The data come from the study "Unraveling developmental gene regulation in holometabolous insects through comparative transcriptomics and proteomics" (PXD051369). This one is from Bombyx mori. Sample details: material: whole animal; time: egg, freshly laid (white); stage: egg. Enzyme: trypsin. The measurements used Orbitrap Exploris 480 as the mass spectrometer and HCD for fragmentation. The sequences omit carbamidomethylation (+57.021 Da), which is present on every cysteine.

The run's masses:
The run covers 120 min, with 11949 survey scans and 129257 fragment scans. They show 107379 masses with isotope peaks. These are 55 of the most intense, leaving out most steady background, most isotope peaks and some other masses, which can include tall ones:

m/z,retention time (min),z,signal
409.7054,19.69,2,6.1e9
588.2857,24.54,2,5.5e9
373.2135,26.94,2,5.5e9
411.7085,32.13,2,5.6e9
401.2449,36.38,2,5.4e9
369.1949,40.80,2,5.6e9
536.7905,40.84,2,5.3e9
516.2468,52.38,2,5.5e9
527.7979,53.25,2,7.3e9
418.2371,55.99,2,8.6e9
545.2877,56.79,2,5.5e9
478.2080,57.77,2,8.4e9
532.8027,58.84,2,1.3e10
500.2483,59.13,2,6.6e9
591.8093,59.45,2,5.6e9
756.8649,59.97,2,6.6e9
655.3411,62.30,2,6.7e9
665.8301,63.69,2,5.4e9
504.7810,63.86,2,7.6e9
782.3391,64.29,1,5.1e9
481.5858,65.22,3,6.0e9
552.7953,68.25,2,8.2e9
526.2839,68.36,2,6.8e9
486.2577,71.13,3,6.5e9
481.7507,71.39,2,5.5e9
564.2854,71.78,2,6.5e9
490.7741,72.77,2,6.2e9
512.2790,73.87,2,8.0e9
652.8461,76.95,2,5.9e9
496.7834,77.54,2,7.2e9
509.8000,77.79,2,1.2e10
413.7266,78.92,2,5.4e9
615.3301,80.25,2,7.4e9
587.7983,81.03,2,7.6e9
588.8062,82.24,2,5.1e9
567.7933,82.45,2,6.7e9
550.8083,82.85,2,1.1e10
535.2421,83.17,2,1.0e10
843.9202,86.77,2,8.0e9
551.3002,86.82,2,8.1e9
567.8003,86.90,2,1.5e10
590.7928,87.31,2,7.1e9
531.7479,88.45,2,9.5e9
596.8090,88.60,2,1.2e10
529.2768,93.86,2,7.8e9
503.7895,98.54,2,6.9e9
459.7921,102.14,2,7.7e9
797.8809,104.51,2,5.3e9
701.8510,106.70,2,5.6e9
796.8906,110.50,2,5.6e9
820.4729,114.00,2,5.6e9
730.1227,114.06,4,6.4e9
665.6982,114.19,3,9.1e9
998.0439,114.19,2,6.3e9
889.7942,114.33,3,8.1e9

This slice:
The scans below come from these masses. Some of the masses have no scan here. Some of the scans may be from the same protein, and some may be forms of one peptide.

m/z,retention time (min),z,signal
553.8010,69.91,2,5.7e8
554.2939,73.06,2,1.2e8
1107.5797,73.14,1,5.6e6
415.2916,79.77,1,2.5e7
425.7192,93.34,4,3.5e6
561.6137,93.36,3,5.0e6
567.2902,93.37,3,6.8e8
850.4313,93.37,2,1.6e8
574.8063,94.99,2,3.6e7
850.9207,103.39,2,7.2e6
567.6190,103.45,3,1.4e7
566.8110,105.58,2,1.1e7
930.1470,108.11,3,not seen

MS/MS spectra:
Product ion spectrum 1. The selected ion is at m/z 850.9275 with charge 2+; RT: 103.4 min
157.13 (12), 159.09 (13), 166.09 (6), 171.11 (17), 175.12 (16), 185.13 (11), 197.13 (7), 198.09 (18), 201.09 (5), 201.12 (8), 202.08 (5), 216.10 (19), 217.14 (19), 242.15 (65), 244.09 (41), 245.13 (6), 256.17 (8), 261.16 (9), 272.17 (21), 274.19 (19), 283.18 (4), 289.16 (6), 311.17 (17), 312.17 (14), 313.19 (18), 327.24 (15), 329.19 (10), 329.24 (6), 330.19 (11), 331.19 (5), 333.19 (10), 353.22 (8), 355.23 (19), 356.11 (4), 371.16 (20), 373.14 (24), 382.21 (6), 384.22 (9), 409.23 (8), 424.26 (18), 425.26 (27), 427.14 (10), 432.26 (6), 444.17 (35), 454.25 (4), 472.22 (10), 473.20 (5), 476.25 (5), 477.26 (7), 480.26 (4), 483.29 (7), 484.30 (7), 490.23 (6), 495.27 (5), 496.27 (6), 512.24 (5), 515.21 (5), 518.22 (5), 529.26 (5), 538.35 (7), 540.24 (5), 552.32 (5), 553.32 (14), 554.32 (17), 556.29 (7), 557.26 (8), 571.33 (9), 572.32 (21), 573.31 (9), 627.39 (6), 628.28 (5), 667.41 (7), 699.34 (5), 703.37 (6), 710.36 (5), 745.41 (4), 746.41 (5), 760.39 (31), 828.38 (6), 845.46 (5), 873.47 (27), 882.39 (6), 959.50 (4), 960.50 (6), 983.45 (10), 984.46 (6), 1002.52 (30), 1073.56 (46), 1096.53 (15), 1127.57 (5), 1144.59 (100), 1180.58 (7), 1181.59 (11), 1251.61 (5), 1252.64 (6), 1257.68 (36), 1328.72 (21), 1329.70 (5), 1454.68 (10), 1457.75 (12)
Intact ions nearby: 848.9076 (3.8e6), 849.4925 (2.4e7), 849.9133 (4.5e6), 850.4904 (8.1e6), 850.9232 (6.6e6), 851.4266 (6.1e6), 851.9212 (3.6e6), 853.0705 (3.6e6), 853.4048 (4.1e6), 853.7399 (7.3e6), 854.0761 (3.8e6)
Matched peaks: 175.12 [y(1)+ +R], 272.17 [y(2)+ +P], 409.23 [y(3)+ +H], 703.37 [y(5)+ +FF], 760.39 [y(6)+ +G], 873.47 [y(7)+ +I], 1002.52 [y(8)+ +E], 1073.56 [y(9)+ +A], 1144.59 [y(10)+ +A], 1257.68 [y(11)+ +I], 1328.72 [y(12)+ +A], 1457.75 [y(13)+ +E], 244.09 [b(2)+ +N[+0.9840]Q], 373.14 [b(3)+ +E], 444.17 [b(4)+ +A], 557.26 [b(5)+ +I], 699.34 [b(7)+ +AA], 1127.57 [y(10)-NH3+], 356.11 [b(3)-NH3+], 427.14 [b(4)-NH3+], 216.10 [a(2)+], 529.26 [a(5)+], 157.13 [AI-CO internal], 171.11 [IG internal], 185.13 [AI internal], 201.09 [EA internal], 256.17 [AIA internal]
What it could be:
  N[+0.9840]QEAIAAEIGFFHPR [60%]
  NQ[+0.9840]EAIAAEIGFFHPR [35%]
The doubt is over which residue is modified.

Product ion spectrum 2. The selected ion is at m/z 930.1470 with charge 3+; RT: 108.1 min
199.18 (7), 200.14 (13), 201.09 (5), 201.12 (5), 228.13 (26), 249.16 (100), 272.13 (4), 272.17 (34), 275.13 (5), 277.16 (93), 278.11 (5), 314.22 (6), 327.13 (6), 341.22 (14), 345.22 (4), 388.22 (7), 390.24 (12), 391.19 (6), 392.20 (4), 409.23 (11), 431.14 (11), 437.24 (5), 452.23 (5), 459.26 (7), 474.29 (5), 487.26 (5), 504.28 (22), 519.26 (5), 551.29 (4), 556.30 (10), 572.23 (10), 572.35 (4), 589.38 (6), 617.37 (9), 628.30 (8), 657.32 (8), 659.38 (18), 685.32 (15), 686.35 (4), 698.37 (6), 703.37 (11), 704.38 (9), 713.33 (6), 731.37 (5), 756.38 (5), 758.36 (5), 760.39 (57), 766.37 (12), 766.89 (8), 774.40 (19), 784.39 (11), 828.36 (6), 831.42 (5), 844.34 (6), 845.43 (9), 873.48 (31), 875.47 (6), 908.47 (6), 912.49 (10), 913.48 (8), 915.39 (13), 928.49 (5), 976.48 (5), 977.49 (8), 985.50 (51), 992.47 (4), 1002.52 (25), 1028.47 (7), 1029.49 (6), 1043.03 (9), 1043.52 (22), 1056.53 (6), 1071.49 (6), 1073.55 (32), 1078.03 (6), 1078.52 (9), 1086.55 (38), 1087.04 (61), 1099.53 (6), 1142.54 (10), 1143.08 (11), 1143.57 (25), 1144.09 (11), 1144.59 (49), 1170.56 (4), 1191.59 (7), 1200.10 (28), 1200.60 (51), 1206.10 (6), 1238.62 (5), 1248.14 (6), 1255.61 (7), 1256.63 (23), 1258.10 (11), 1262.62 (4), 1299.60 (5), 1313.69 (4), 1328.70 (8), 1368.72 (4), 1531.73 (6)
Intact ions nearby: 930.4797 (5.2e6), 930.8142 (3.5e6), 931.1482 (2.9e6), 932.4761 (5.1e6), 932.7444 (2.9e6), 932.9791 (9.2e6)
Matched peaks: 272.17 [y(2)+ +PR], 409.23 [y(3)+ +H], 556.30 [y(4)+ +F], 703.37 [y(5)+ +F], 760.39 [y(6)+ +G], 873.48 [y(7)+ +I], 437.24 [y(7)++], 1002.52 [y(8)+ +E], 1073.55 [y(9)+ +A], 1144.59 [y(10)+ +A], 1328.70 [y(12)+ +AI], 928.49 [y(16)++], 985.50 [y(17)++ +N], 1043.03 [y(18)++ +N[+0.9840]], 1086.55 [y(19)++ +S], 1143.08 [y(20)++ +I], 1200.10 [y(21)++ +N], 1256.63 [y(22)++ +I], 277.16 [b(2)+ +YL], 390.24 [b(3)+ +I], 504.28 [b(4)+ +N], 617.37 [b(5)+ +I], 1531.73 [b(13)+], 766.37 [b(13)++], 1043.52 [b(19)++], 392.20 [y(3)-NH3+], 686.35 [y(5)-NH3+], 1056.53 [y(9)-NH3+], 1078.03 [y(19)-NH3++], 1191.59 [y(21)-NH3++], 1248.14 [y(22)-NH3++], 487.26 [b(4)-NH3+], 249.16 [a(2)+], 200.14 [IN-CO internal], 201.09 [EA internal], 201.12 [IS internal], 228.13 [IN internal], 272.13 [AAE internal], 341.22 [LIN internal], 1143.57 [y(20)++ isotope], 1200.60 [y(21)++ isotope]
What it could be:
  YLINISN[+0.9840]NRNQEAIAAEIGFFHPR [95%]

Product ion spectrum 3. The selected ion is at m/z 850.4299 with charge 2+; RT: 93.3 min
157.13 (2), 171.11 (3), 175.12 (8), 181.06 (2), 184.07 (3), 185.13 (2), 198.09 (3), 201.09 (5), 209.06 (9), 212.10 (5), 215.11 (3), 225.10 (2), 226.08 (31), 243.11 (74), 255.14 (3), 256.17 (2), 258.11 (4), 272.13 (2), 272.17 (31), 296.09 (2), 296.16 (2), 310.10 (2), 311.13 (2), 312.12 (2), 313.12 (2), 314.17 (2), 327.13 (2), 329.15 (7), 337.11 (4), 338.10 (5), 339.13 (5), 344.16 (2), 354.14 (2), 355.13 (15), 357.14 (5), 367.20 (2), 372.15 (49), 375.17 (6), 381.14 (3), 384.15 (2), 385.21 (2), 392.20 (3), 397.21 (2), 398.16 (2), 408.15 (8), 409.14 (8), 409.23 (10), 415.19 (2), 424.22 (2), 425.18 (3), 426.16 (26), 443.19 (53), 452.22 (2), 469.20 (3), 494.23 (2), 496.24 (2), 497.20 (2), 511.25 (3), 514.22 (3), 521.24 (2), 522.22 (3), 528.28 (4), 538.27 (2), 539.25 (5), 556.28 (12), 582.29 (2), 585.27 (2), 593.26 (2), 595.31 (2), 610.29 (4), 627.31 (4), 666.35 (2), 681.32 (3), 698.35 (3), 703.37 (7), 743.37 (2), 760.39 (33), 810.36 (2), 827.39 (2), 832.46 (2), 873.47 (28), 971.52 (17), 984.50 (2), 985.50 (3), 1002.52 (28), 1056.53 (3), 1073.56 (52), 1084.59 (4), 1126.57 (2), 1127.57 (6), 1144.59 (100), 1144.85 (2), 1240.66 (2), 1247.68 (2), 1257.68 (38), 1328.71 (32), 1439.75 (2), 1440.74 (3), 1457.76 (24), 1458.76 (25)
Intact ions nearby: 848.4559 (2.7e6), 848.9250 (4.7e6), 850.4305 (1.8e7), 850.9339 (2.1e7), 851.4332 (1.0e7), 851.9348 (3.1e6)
Against scan 2, this peptide measures about 1088.57 Da lighter. The peaks in common include scan 2's y(3)+, y(5)+, y(6)+, y(7)+, y(8)+, y(9)+, y(10)+ and y(12)+.
Matched peaks: 175.12 [y(1)+ +R], 272.17 [y(2)+ +P], 409.23 [y(3)+ +H], 703.37 [y(5)+ +FF], 760.39 [y(6)+ +G], 873.47 [y(7)+ +I], 1002.52 [y(8)+ +E], 1073.56 [y(9)+ +A], 1144.59 [y(10)+ +A], 1257.68 [y(11)+ +I], 1328.71 [y(12)+ +A], 1457.76 [y(13)+ +E], 243.11 [b(2)+ +NQ], 372.15 [b(3)+ +E], 443.19 [b(4)+ +A], 627.31 [b(6)+ +IA], 698.35 [b(7)+ +A], 827.39 [b(8)+ +E], 255.14 [y(2)-NH3+], 392.20 [y(3)-NH3+], 743.37 [y(6)-NH3+], 984.50 [y(8)-H2O+], 985.50 [y(8)-NH3+], 1056.53 [y(9)-NH3+], 528.28 [y(9)-H2O++], 1127.57 [y(10)-NH3+], 1240.66 [y(11)-NH3+], 1439.75 [y(13)-H2O+], 225.10 [b(2)-H2O+], 226.08 [b(2)-NH3+], 354.14 [b(3)-H2O+], 355.13 [b(3)-NH3+], 425.18 [b(4)-H2O+], 426.16 [b(4)-NH3+], 538.27 [b(5)-H2O+], 539.25 [b(5)-NH3+], 610.29 [b(6)-NH3+], 681.32 [b(7)-NH3+], 810.36 [b(8)-NH3+], 215.11 [a(2)+], 344.16 [a(3)+], 415.19 [a(4)+], 157.13 [AI-CO internal], 171.11 [IG internal], 185.13 [AI internal], 201.09 [EA internal], 256.17 [AIA internal], 258.11 [QE internal], 296.16 [EAI-H2O internal], 311.13 [QEA-H2O internal], 314.17 [EAI internal], 329.15 [QEA internal], 1440.74 [y(13)-H2O+ isotope], 1458.76 [y(13)+ isotope]
What it could be:
  NQEAIAAEIGFFHPR [99%]

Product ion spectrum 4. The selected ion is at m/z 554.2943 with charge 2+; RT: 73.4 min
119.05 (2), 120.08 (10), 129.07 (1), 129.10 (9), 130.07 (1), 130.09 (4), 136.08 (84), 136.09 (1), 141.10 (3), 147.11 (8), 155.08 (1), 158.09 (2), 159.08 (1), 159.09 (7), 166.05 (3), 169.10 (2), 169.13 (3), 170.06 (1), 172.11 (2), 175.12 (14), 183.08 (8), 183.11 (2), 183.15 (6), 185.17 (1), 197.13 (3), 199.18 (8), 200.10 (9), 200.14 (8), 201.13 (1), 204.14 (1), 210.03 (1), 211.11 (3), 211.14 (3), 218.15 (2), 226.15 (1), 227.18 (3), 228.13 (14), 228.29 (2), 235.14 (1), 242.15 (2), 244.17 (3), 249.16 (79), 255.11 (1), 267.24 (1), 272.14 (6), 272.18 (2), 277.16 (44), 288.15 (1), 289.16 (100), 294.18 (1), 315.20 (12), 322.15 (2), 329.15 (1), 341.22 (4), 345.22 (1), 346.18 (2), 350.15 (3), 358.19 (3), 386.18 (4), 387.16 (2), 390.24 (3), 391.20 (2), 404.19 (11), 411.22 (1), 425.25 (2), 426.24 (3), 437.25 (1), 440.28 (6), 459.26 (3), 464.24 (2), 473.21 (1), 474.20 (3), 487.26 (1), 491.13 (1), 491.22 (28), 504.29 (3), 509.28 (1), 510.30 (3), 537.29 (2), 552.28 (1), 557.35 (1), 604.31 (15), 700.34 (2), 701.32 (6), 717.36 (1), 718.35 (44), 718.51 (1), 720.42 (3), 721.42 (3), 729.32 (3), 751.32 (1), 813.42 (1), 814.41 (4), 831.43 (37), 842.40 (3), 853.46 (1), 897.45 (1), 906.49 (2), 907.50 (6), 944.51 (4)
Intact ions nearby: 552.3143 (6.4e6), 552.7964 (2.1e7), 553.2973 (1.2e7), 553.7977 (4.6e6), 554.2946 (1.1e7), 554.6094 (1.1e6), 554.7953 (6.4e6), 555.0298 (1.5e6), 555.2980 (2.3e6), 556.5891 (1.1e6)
Matched peaks: 175.12 [y(1)+ +R], 289.16 [y(2)+ +N], 404.19 [y(3)+ +N[+0.9840]], 491.22 [y(4)+ +S], 604.31 [y(5)+ +I], 718.35 [y(6)+ +N], 831.43 [y(7)+ +I], 944.51 [y(8)+ +L], 277.16 [b(2)+ +YL], 390.24 [b(3)+ +I], 158.09 [y(1)-NH3+], 272.14 [y(2)-NH3+], 386.18 [y(3)-H2O+], 387.16 [y(3)-NH3+], 473.21 [y(4)-H2O+], 474.20 [y(4)-NH3+], 700.34 [y(6)-H2O+], 701.32 [y(6)-NH3+], 813.42 [y(7)-H2O+], 814.41 [y(7)-NH3+], 487.26 [b(4)-NH3+], 249.16 [a(2)+], 183.11 [IS-H2O internal], 199.18 [LI-CO internal], 200.14 [IN-CO internal], 201.13 [IS internal], 227.18 [LI internal], 228.13 [IN internal], 341.22 [LIN internal], 136.08 [immonium Y]
What it could be:
  YLINISN[+0.9840]NR [99%]

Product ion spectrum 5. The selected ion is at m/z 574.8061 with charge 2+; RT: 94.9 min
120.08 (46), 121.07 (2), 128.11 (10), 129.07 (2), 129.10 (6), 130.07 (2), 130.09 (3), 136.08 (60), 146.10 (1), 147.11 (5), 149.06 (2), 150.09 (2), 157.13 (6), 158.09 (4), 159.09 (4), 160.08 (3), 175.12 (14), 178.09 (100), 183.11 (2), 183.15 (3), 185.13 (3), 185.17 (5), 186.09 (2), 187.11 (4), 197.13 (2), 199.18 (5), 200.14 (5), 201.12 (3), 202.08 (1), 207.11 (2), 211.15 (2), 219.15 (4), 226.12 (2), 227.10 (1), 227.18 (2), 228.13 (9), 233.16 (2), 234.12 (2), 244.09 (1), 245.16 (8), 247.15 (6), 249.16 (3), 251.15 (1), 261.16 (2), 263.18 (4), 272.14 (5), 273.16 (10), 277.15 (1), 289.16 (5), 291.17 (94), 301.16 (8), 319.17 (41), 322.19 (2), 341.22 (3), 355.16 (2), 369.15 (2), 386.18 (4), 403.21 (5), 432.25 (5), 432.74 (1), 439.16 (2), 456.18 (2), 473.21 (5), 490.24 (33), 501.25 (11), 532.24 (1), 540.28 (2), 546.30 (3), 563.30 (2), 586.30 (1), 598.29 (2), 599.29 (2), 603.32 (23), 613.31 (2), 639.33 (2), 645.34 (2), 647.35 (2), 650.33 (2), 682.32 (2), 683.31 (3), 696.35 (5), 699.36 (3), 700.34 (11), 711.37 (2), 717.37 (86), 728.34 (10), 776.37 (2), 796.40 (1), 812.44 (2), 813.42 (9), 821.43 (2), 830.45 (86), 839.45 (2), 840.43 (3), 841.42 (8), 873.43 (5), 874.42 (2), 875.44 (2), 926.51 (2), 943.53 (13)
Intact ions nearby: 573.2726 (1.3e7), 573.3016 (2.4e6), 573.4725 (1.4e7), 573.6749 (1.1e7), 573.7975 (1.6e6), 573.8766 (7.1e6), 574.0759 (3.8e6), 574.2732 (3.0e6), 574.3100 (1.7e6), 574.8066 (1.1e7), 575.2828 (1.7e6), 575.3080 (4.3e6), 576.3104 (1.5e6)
Matched peaks: 175.12 [y(1)+ +R], 289.16 [y(2)+ +N], 403.21 [y(3)+ +N], 490.24 [y(4)+ +S], 603.32 [y(5)+ +I], 717.37 [y(6)+ +N], 830.45 [y(7)+ +I], 943.53 [y(8)+ +L], 319.17 [b(2)+ +[+42.0106]-YL], 432.25 [b(3)+ +I], 546.30 [b(4)+ +N], 158.09 [y(1)-NH3+], 272.14 [y(2)-NH3+], 386.18 [y(3)-NH3+], 473.21 [y(4)-NH3+], 586.30 [y(5)-NH3+], 699.36 [y(6)-H2O+], 700.34 [y(6)-NH3+], 812.44 [y(7)-H2O+], 813.42 [y(7)-NH3+], 926.51 [y(8)-NH3+], 301.16 [b(2)-H2O+], 178.09 [a(1)+], 291.17 [a(2)+], 183.11 [IS-H2O internal], 199.18 [LI-CO internal], 200.14 [IN-CO internal], 201.12 [IS internal], 202.08 [SN internal], 227.18 [LI internal], 228.13 [IN internal], 341.22 [LIN internal], 136.08 [immonium Y]
What it could be:
  [+42.0106]-YLINISNNR [85%]
  anything else [15%]

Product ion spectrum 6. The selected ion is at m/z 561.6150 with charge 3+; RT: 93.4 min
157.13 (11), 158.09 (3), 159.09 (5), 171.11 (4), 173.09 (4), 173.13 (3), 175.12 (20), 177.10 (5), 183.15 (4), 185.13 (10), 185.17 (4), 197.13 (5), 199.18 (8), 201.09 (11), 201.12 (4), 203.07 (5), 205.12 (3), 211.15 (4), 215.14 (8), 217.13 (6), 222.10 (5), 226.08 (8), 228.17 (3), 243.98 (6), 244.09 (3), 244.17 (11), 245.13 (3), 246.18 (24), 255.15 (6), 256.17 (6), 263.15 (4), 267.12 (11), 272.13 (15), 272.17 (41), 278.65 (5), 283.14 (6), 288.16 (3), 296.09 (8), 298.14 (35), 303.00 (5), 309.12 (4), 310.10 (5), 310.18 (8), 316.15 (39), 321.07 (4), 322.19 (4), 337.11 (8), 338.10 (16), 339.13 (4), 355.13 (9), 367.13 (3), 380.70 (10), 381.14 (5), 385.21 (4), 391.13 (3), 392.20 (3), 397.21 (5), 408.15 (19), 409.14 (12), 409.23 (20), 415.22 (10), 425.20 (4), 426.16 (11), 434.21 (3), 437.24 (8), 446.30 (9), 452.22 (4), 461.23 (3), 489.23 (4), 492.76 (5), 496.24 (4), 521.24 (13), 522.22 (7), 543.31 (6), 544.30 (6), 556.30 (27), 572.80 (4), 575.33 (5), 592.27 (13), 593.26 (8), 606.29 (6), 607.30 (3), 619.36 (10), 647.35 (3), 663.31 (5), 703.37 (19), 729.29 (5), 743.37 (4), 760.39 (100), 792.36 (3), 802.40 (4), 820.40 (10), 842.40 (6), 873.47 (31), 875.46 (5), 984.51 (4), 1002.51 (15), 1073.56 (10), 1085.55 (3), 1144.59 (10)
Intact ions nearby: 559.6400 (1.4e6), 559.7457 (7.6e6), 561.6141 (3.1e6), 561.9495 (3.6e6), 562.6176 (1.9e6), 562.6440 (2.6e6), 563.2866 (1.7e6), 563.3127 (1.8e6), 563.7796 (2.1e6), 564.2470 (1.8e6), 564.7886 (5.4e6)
Matched peaks: 175.12 [y(1)+ +R], 272.17 [y(2)+ +P], 409.23 [y(3)+ +H], 205.12 [y(3)++], 556.30 [y(4)+ +F], 278.65 [y(4)++], 703.37 [y(5)+ +F], 760.39 [y(6)+ +G], 380.70 [y(6)++], 873.47 [y(7)+ +I], 437.24 [y(7)++], 1002.51 [y(8)+ +E], 1073.56 [y(9)+ +A], 1144.59 [y(10)+ +A], 572.80 [y(10)++], 226.08 [b(2)+ +N[-17.0265]Q], 355.13 [b(3)+ +E], 426.16 [b(4)+ +A], 158.09 [y(1)-NH3+], 255.15 [y(2)-NH3+], 392.20 [y(3)-NH3+], 743.37 [y(6)-NH3+], 984.51 [y(8)-H2O+], 492.76 [y(8)-H2O++], 337.11 [b(3)-H2O+], 338.10 [b(3)-NH3+], 408.15 [b(4)-H2O+], 521.24 [b(5)-H2O+], 522.22 [b(5)-NH3+], 592.27 [b(6)-H2O+], 593.26 [b(6)-NH3+], 663.31 [b(7)-H2O+], 792.36 [b(8)-H2O+], 157.13 [AI-CO internal], 171.11 [IG internal], 173.09 [EA-CO internal], 185.13 [AI internal], 201.09 [EA internal], 256.17 [AIA internal], 272.13 [AAE internal], 385.21 [EAIA internal], 489.23 [GFFH internal]
What it could be:
  N[-17.0265]QEAIAAEIGFFHPR [40%]
  NQ[-17.0265]EAIAAEIGFFHPR [20%]
  QN[-17.0265]EAIAAEIGFFHPR [10%]
  anything else [30%]

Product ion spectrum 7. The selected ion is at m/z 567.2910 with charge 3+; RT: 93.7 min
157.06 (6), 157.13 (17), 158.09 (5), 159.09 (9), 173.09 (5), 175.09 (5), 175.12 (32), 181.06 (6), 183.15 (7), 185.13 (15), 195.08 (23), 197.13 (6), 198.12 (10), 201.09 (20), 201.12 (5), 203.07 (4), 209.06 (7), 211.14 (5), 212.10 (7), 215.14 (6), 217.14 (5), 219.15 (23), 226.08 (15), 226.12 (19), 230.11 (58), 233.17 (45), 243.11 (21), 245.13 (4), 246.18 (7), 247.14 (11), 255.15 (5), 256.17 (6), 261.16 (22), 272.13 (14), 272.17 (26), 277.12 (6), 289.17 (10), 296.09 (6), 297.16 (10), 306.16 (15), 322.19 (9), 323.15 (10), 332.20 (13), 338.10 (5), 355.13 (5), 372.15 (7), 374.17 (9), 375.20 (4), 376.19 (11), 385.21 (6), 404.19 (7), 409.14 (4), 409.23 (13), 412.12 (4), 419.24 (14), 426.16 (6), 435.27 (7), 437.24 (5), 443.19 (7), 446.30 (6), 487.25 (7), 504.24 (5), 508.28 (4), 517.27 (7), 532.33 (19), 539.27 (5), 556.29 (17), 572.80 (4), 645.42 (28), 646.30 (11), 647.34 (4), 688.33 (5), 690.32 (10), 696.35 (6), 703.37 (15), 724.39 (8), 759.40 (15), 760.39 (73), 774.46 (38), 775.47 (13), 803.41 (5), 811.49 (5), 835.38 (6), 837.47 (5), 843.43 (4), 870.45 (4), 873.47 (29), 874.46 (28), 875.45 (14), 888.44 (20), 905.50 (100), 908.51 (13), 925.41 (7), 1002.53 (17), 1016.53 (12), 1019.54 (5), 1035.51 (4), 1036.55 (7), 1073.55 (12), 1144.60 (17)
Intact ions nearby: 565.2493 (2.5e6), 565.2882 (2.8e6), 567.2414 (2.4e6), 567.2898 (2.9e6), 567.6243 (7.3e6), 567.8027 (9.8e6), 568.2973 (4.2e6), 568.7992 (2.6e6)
Same neutral mass as scan 3, at another charge and at about the same time. Recurring here: scan 3's y(2)+, y(3)+, y(5)+, y(6)+, y(7)+, y(8)+, y(9)+ and y(10)+.
Matched peaks: 175.12 [y(1)+ +R], 272.17 [y(2)+ +P], 409.23 [y(3)+ +H], 556.29 [y(4)+ +F], 703.37 [y(5)+ +F], 760.39 [y(6)+ +G], 873.47 [y(7)+ +I], 437.24 [y(7)++], 1002.53 [y(8)+ +E], 1073.55 [y(9)+ +A], 1144.60 [y(10)+ +A], 572.80 [y(10)++], 243.11 [b(2)+ +NQ], 372.15 [b(3)+ +E], 443.19 [b(4)+ +A], 158.09 [y(1)-NH3+], 255.15 [y(2)-NH3+], 539.27 [y(4)-NH3+], 226.08 [b(2)-NH3+], 355.13 [b(3)-NH3+], 426.16 [b(4)-NH3+], 256.17 [AIA internal], 272.13 [AAE internal], 385.21 [EAIA internal]
What it could be:
  NQEAIAAEIGFFHPR [99%]
Likely co-fragmented peptide: FIALWENNK, 2+, precursor 567.80. Ions: 261.16 [b(2)+], 332.20 [b(3)+], 375.20 [y(3)+], 504.24 [y(4)+], 690.32 [y(5)+], 803.41 [y(6)+]

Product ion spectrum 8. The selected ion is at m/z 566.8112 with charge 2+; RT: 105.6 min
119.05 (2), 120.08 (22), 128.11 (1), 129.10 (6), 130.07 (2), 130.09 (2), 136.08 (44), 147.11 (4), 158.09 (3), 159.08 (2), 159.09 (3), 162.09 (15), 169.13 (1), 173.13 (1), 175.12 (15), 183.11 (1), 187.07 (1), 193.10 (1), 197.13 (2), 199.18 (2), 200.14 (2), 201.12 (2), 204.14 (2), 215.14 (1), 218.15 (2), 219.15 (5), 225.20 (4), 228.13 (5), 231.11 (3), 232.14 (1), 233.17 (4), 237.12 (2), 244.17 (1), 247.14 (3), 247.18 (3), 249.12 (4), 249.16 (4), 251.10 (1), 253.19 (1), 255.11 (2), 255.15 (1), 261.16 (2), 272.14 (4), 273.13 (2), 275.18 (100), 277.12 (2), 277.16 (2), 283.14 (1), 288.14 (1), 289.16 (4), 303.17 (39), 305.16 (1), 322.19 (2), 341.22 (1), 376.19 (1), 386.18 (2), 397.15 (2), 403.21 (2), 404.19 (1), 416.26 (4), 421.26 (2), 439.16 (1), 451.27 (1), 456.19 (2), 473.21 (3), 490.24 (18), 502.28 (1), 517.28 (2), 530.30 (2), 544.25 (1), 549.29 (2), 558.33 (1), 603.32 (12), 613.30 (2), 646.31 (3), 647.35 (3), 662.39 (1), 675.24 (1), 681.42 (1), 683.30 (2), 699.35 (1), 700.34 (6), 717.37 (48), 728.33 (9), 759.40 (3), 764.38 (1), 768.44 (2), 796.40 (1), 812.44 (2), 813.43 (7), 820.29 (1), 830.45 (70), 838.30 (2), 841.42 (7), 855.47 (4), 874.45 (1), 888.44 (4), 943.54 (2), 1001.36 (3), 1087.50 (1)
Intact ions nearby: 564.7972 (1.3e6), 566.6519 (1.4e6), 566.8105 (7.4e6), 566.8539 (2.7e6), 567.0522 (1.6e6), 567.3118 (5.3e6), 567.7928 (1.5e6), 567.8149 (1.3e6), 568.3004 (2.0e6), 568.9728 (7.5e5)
Compared with scan 5, the neutral mass is about 15.99 Da lighter. Shared peaks include that scan's y(1)+, y(2)+, y(3)+, y(4)+, y(5)+, y(6)+, y(7)+ and y(8)+. Moved by the same mass: that scan's b(2)+ to 303.17, b(3)+ to 416.26, b(4)+ to 530.30.
Matched peaks: 175.12 [y(1)+ +R], 289.16 [y(2)+ +N], 403.21 [y(3)+ +N], 490.24 [y(4)+ +S], 603.32 [y(5)+ +I], 717.37 [y(6)+ +N], 830.45 [y(7)+ +I], 943.54 [y(8)+ +L], 303.17 [b(2)+ +[+26.0157]-YL], 416.26 [b(3)+ +I], 530.30 [b(4)+ +N], 158.09 [y(1)-NH3+], 272.14 [y(2)-NH3+], 386.18 [y(3)-NH3+], 473.21 [y(4)-NH3+], 700.34 [y(6)-NH3+], 812.44 [y(7)-H2O+], 813.43 [y(7)-NH3+], 162.09 [a(1)+], 275.18 [a(2)+], 173.13 [IS-CO internal], 183.11 [IS-H2O internal], 200.14 [IN-CO internal], 201.12 [IS internal], 228.13 [IN internal], 341.22 [LIN internal], 136.08 [immonium Y]
What it could be:
  [+26.0157]-YLINISNNR [85%]
  anything else [15%]

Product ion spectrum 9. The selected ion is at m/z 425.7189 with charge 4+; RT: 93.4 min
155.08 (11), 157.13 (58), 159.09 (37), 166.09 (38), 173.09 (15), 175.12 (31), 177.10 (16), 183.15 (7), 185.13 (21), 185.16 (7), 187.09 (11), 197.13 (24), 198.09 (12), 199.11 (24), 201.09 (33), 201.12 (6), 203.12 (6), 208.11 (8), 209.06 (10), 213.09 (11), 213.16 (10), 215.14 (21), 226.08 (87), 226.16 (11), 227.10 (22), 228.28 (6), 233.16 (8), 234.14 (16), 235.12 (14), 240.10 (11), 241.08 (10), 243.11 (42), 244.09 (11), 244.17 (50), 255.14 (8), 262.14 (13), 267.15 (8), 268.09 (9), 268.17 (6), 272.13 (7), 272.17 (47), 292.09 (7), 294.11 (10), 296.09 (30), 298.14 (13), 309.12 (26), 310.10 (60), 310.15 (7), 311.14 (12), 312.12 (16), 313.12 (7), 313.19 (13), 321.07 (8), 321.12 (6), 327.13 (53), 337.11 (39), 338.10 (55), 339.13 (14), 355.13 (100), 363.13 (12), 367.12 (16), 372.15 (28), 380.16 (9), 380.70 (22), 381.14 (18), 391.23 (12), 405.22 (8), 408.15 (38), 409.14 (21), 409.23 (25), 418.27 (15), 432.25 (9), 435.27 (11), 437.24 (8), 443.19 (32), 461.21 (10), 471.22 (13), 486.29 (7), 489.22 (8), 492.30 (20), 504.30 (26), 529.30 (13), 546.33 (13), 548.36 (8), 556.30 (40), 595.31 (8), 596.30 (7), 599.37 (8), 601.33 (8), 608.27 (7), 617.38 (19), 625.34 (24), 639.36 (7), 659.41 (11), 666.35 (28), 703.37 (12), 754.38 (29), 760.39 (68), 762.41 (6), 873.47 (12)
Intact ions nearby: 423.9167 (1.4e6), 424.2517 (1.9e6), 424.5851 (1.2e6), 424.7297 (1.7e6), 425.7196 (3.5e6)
Same neutral mass as scan 3, at another charge and at about the same time. Recurring here: scan 3's b(3)+, b(4)+, y(1)+, y(2)+, y(3)+, y(5)+, y(6)+ and y(7)+.
Matched peaks: 175.12 [y(1)+ +R], 272.17 [y(2)+ +P], 409.23 [y(3)+ +H], 556.30 [y(4)+ +F], 703.37 [y(5)+ +F], 760.39 [y(6)+ +G], 380.70 [y(6)++], 873.47 [y(7)+ +I], 437.24 [y(7)++], 243.11 [b(2)+ +NQ], 372.15 [b(3)+ +E], 443.19 [b(4)+ +A], 255.14 [y(2)-NH3+], 226.08 [b(2)-NH3+], 355.13 [b(3)-NH3+], 754.38 [b(14)-H2O++], 489.22 [GFFH internal]
What it could be:
  NQEAIAAEIGFFHPR [99%]
Likely co-fragmented peptide: HPIGVLLQAISK, 3+, precursor 425.93. Ions: 234.14 [y(2)+], 405.22 [b(4)+], 418.27 [y(4)+], 504.30 [b(5)+], 546.33 [y(5)+], 617.38 [b(6)+], 659.41 [y(6)+]

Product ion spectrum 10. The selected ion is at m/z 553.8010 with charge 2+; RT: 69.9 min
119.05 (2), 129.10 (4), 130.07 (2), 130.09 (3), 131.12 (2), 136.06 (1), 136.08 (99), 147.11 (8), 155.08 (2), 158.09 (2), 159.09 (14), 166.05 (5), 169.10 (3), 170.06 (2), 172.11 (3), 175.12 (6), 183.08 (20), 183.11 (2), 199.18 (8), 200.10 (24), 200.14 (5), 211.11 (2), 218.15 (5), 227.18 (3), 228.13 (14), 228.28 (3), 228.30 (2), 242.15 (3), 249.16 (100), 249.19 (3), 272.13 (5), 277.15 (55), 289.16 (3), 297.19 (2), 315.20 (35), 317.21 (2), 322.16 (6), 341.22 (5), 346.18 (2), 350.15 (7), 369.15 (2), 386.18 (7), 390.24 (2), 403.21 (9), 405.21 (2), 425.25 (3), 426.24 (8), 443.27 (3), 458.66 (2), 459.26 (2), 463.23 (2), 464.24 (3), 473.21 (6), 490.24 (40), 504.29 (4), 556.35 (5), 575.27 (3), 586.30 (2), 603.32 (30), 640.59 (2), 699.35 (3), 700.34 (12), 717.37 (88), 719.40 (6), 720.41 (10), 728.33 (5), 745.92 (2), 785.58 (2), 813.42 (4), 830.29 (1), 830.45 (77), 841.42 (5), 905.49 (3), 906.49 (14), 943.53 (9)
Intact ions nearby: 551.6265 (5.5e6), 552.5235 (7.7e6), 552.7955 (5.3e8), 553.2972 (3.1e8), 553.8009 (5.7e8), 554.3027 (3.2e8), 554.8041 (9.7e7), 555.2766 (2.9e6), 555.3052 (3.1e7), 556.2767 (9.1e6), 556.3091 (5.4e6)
Against scan 4, this peptide measures about 0.99 Da lighter. Recurring here: scan 4's b(2)+, y(1)+ and y(2)+. Moved by the same mass: scan 4's y(3)+ to 403.21, y(4)+ to 490.24, y(5)+ to 603.32, y(6)+ to 717.37, y(7)+ to 830.45.
Matched peaks: 175.12 [y(1)+ +R], 289.16 [y(2)+ +N], 403.21 [y(3)+ +N], 490.24 [y(4)+ +S], 603.32 [y(5)+ +I], 717.37 [y(6)+ +N], 830.45 [y(7)+ +I], 943.53 [y(8)+ +L], 277.15 [b(2)+ +YL], 504.29 [b(4)+ +IN], 158.09 [y(1)-NH3+], 272.13 [y(2)-NH3+], 386.18 [y(3)-NH3+], 473.21 [y(4)-NH3+], 699.35 [y(6)-H2O+], 700.34 [y(6)-NH3+], 813.42 [y(7)-NH3+], 249.16 [a(2)+], 199.18 [LI-CO internal], 200.14 [IN-CO internal], 227.18 [LI internal], 228.13 [IN internal], 341.22 [LIN internal], 136.08 [immonium Y]
What it could be:
  YLINISNNR [99%]

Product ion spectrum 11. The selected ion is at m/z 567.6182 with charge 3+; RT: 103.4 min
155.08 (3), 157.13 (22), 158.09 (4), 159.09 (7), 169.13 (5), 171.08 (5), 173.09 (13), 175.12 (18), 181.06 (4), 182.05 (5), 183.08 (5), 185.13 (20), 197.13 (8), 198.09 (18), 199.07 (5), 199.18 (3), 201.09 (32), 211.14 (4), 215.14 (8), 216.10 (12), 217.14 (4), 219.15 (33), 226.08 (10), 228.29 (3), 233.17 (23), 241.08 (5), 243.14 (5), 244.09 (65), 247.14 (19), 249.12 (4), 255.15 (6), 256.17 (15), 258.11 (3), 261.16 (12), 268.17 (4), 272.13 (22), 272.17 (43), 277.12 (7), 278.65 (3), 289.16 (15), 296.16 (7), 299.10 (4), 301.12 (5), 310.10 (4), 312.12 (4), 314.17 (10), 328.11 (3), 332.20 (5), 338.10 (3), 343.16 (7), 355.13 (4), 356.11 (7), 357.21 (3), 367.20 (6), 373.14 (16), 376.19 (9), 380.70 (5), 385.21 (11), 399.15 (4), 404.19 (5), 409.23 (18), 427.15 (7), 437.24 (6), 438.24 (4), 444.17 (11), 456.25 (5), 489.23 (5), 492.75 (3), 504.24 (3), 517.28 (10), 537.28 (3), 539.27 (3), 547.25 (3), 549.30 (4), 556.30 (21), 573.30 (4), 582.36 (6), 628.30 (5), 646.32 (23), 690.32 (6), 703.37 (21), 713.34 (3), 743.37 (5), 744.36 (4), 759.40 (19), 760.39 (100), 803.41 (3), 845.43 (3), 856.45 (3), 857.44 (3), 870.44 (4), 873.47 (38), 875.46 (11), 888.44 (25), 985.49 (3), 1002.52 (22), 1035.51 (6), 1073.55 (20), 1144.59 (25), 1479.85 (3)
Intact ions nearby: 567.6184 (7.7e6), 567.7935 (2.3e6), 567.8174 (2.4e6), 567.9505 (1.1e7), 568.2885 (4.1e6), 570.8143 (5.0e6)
Relative to scan 7, the neutral mass is about 0.98 Da heavier. Shared peaks include scan 7's y(4)+, y(5)+, y(6)+, y(7)+, y(7)++, y(8)+, y(9)+ and y(10)+. Shifted by that mass: that scan's b(2)+ to 244.09, b(3)+ to 373.14, b(4)+ to 444.17.
Matched peaks: 175.12 [y(1)+ +R], 272.17 [y(2)+ +P], 409.23 [y(3)+ +H], 556.30 [y(4)+ +F], 278.65 [y(4)++], 703.37 [y(5)+ +F], 760.39 [y(6)+ +G], 380.70 [y(6)++], 873.47 [y(7)+ +I], 437.24 [y(7)++], 1002.52 [y(8)+ +E], 1073.55 [y(9)+ +A], 537.28 [y(9)++], 1144.59 [y(10)+ +A], 244.09 [b(2)+ +N[+0.9840]Q], 373.14 [b(3)+ +E], 444.17 [b(4)+ +A], 628.30 [b(6)+ +IA], 158.09 [y(1)-NH3+], 255.15 [y(2)-NH3+], 539.27 [y(4)-NH3+], 743.37 [y(6)-NH3+], 856.45 [y(7)-NH3+], 985.49 [y(8)-NH3+], 492.75 [y(8)-H2O++], 226.08 [b(2)-H2O+], 355.13 [b(3)-H2O+], 356.11 [b(3)-NH3+], 427.15 [b(4)-NH3+], 216.10 [a(2)+], 157.13 [AI-CO internal], 173.09 [EA-CO internal], 183.08 [EA-H2O internal], 185.13 [AI internal], 201.09 [EA internal], 215.14 [EI-CO internal], 243.14 [EI internal], 256.17 [AIA internal], 258.11 [QE internal], 272.13 [AAE internal], 296.16 [EAI-H2O internal], 314.17 [EAI internal], 385.21 [EAIA internal], 489.23 [GFFH internal]
What it could be:
  N[+0.9840]QEAIAAEIGFFHPR [75%]
  NQ[+0.9840]EAIAAEIGFFHPR [20%]
The doubt is over which residue is modified.

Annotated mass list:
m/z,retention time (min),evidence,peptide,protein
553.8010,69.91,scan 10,YLINISNNR,I
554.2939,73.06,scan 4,YLINISN[+0.9840]NR,I
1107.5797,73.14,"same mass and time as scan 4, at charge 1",YLINISN[+0.9840]NR,I
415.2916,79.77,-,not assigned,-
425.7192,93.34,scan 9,NQEAIAAEIGFFHPR,I
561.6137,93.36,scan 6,N[-17.0265]QEAIAAEIGFFHPR (only a guess),"I, if the peptide is right"
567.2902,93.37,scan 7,NQEAIAAEIGFFHPR,I
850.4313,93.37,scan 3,NQEAIAAEIGFFHPR,I
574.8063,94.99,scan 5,[+42.0106]-YLINISNNR,I
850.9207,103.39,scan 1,N[+0.9840]QEAIAAEIGFFHPR (site uncertain),I
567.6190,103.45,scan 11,N[+0.9840]QEAIAAEIGFFHPR (site uncertain),I
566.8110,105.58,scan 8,[+26.0157]-YLINISNNR,I
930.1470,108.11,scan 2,YLINISN[+0.9840]NRNQEAIAAEIGFFHPR,I

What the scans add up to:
- Scans 1, 2, 3, 4, 5, 7, 8, 9, 10 and 11: 3 peptides of Apolipophorin protein (I, G1UIS8). These scans cover residues 2194-2217 of its 3317 residues. Scan 6 may belong here too.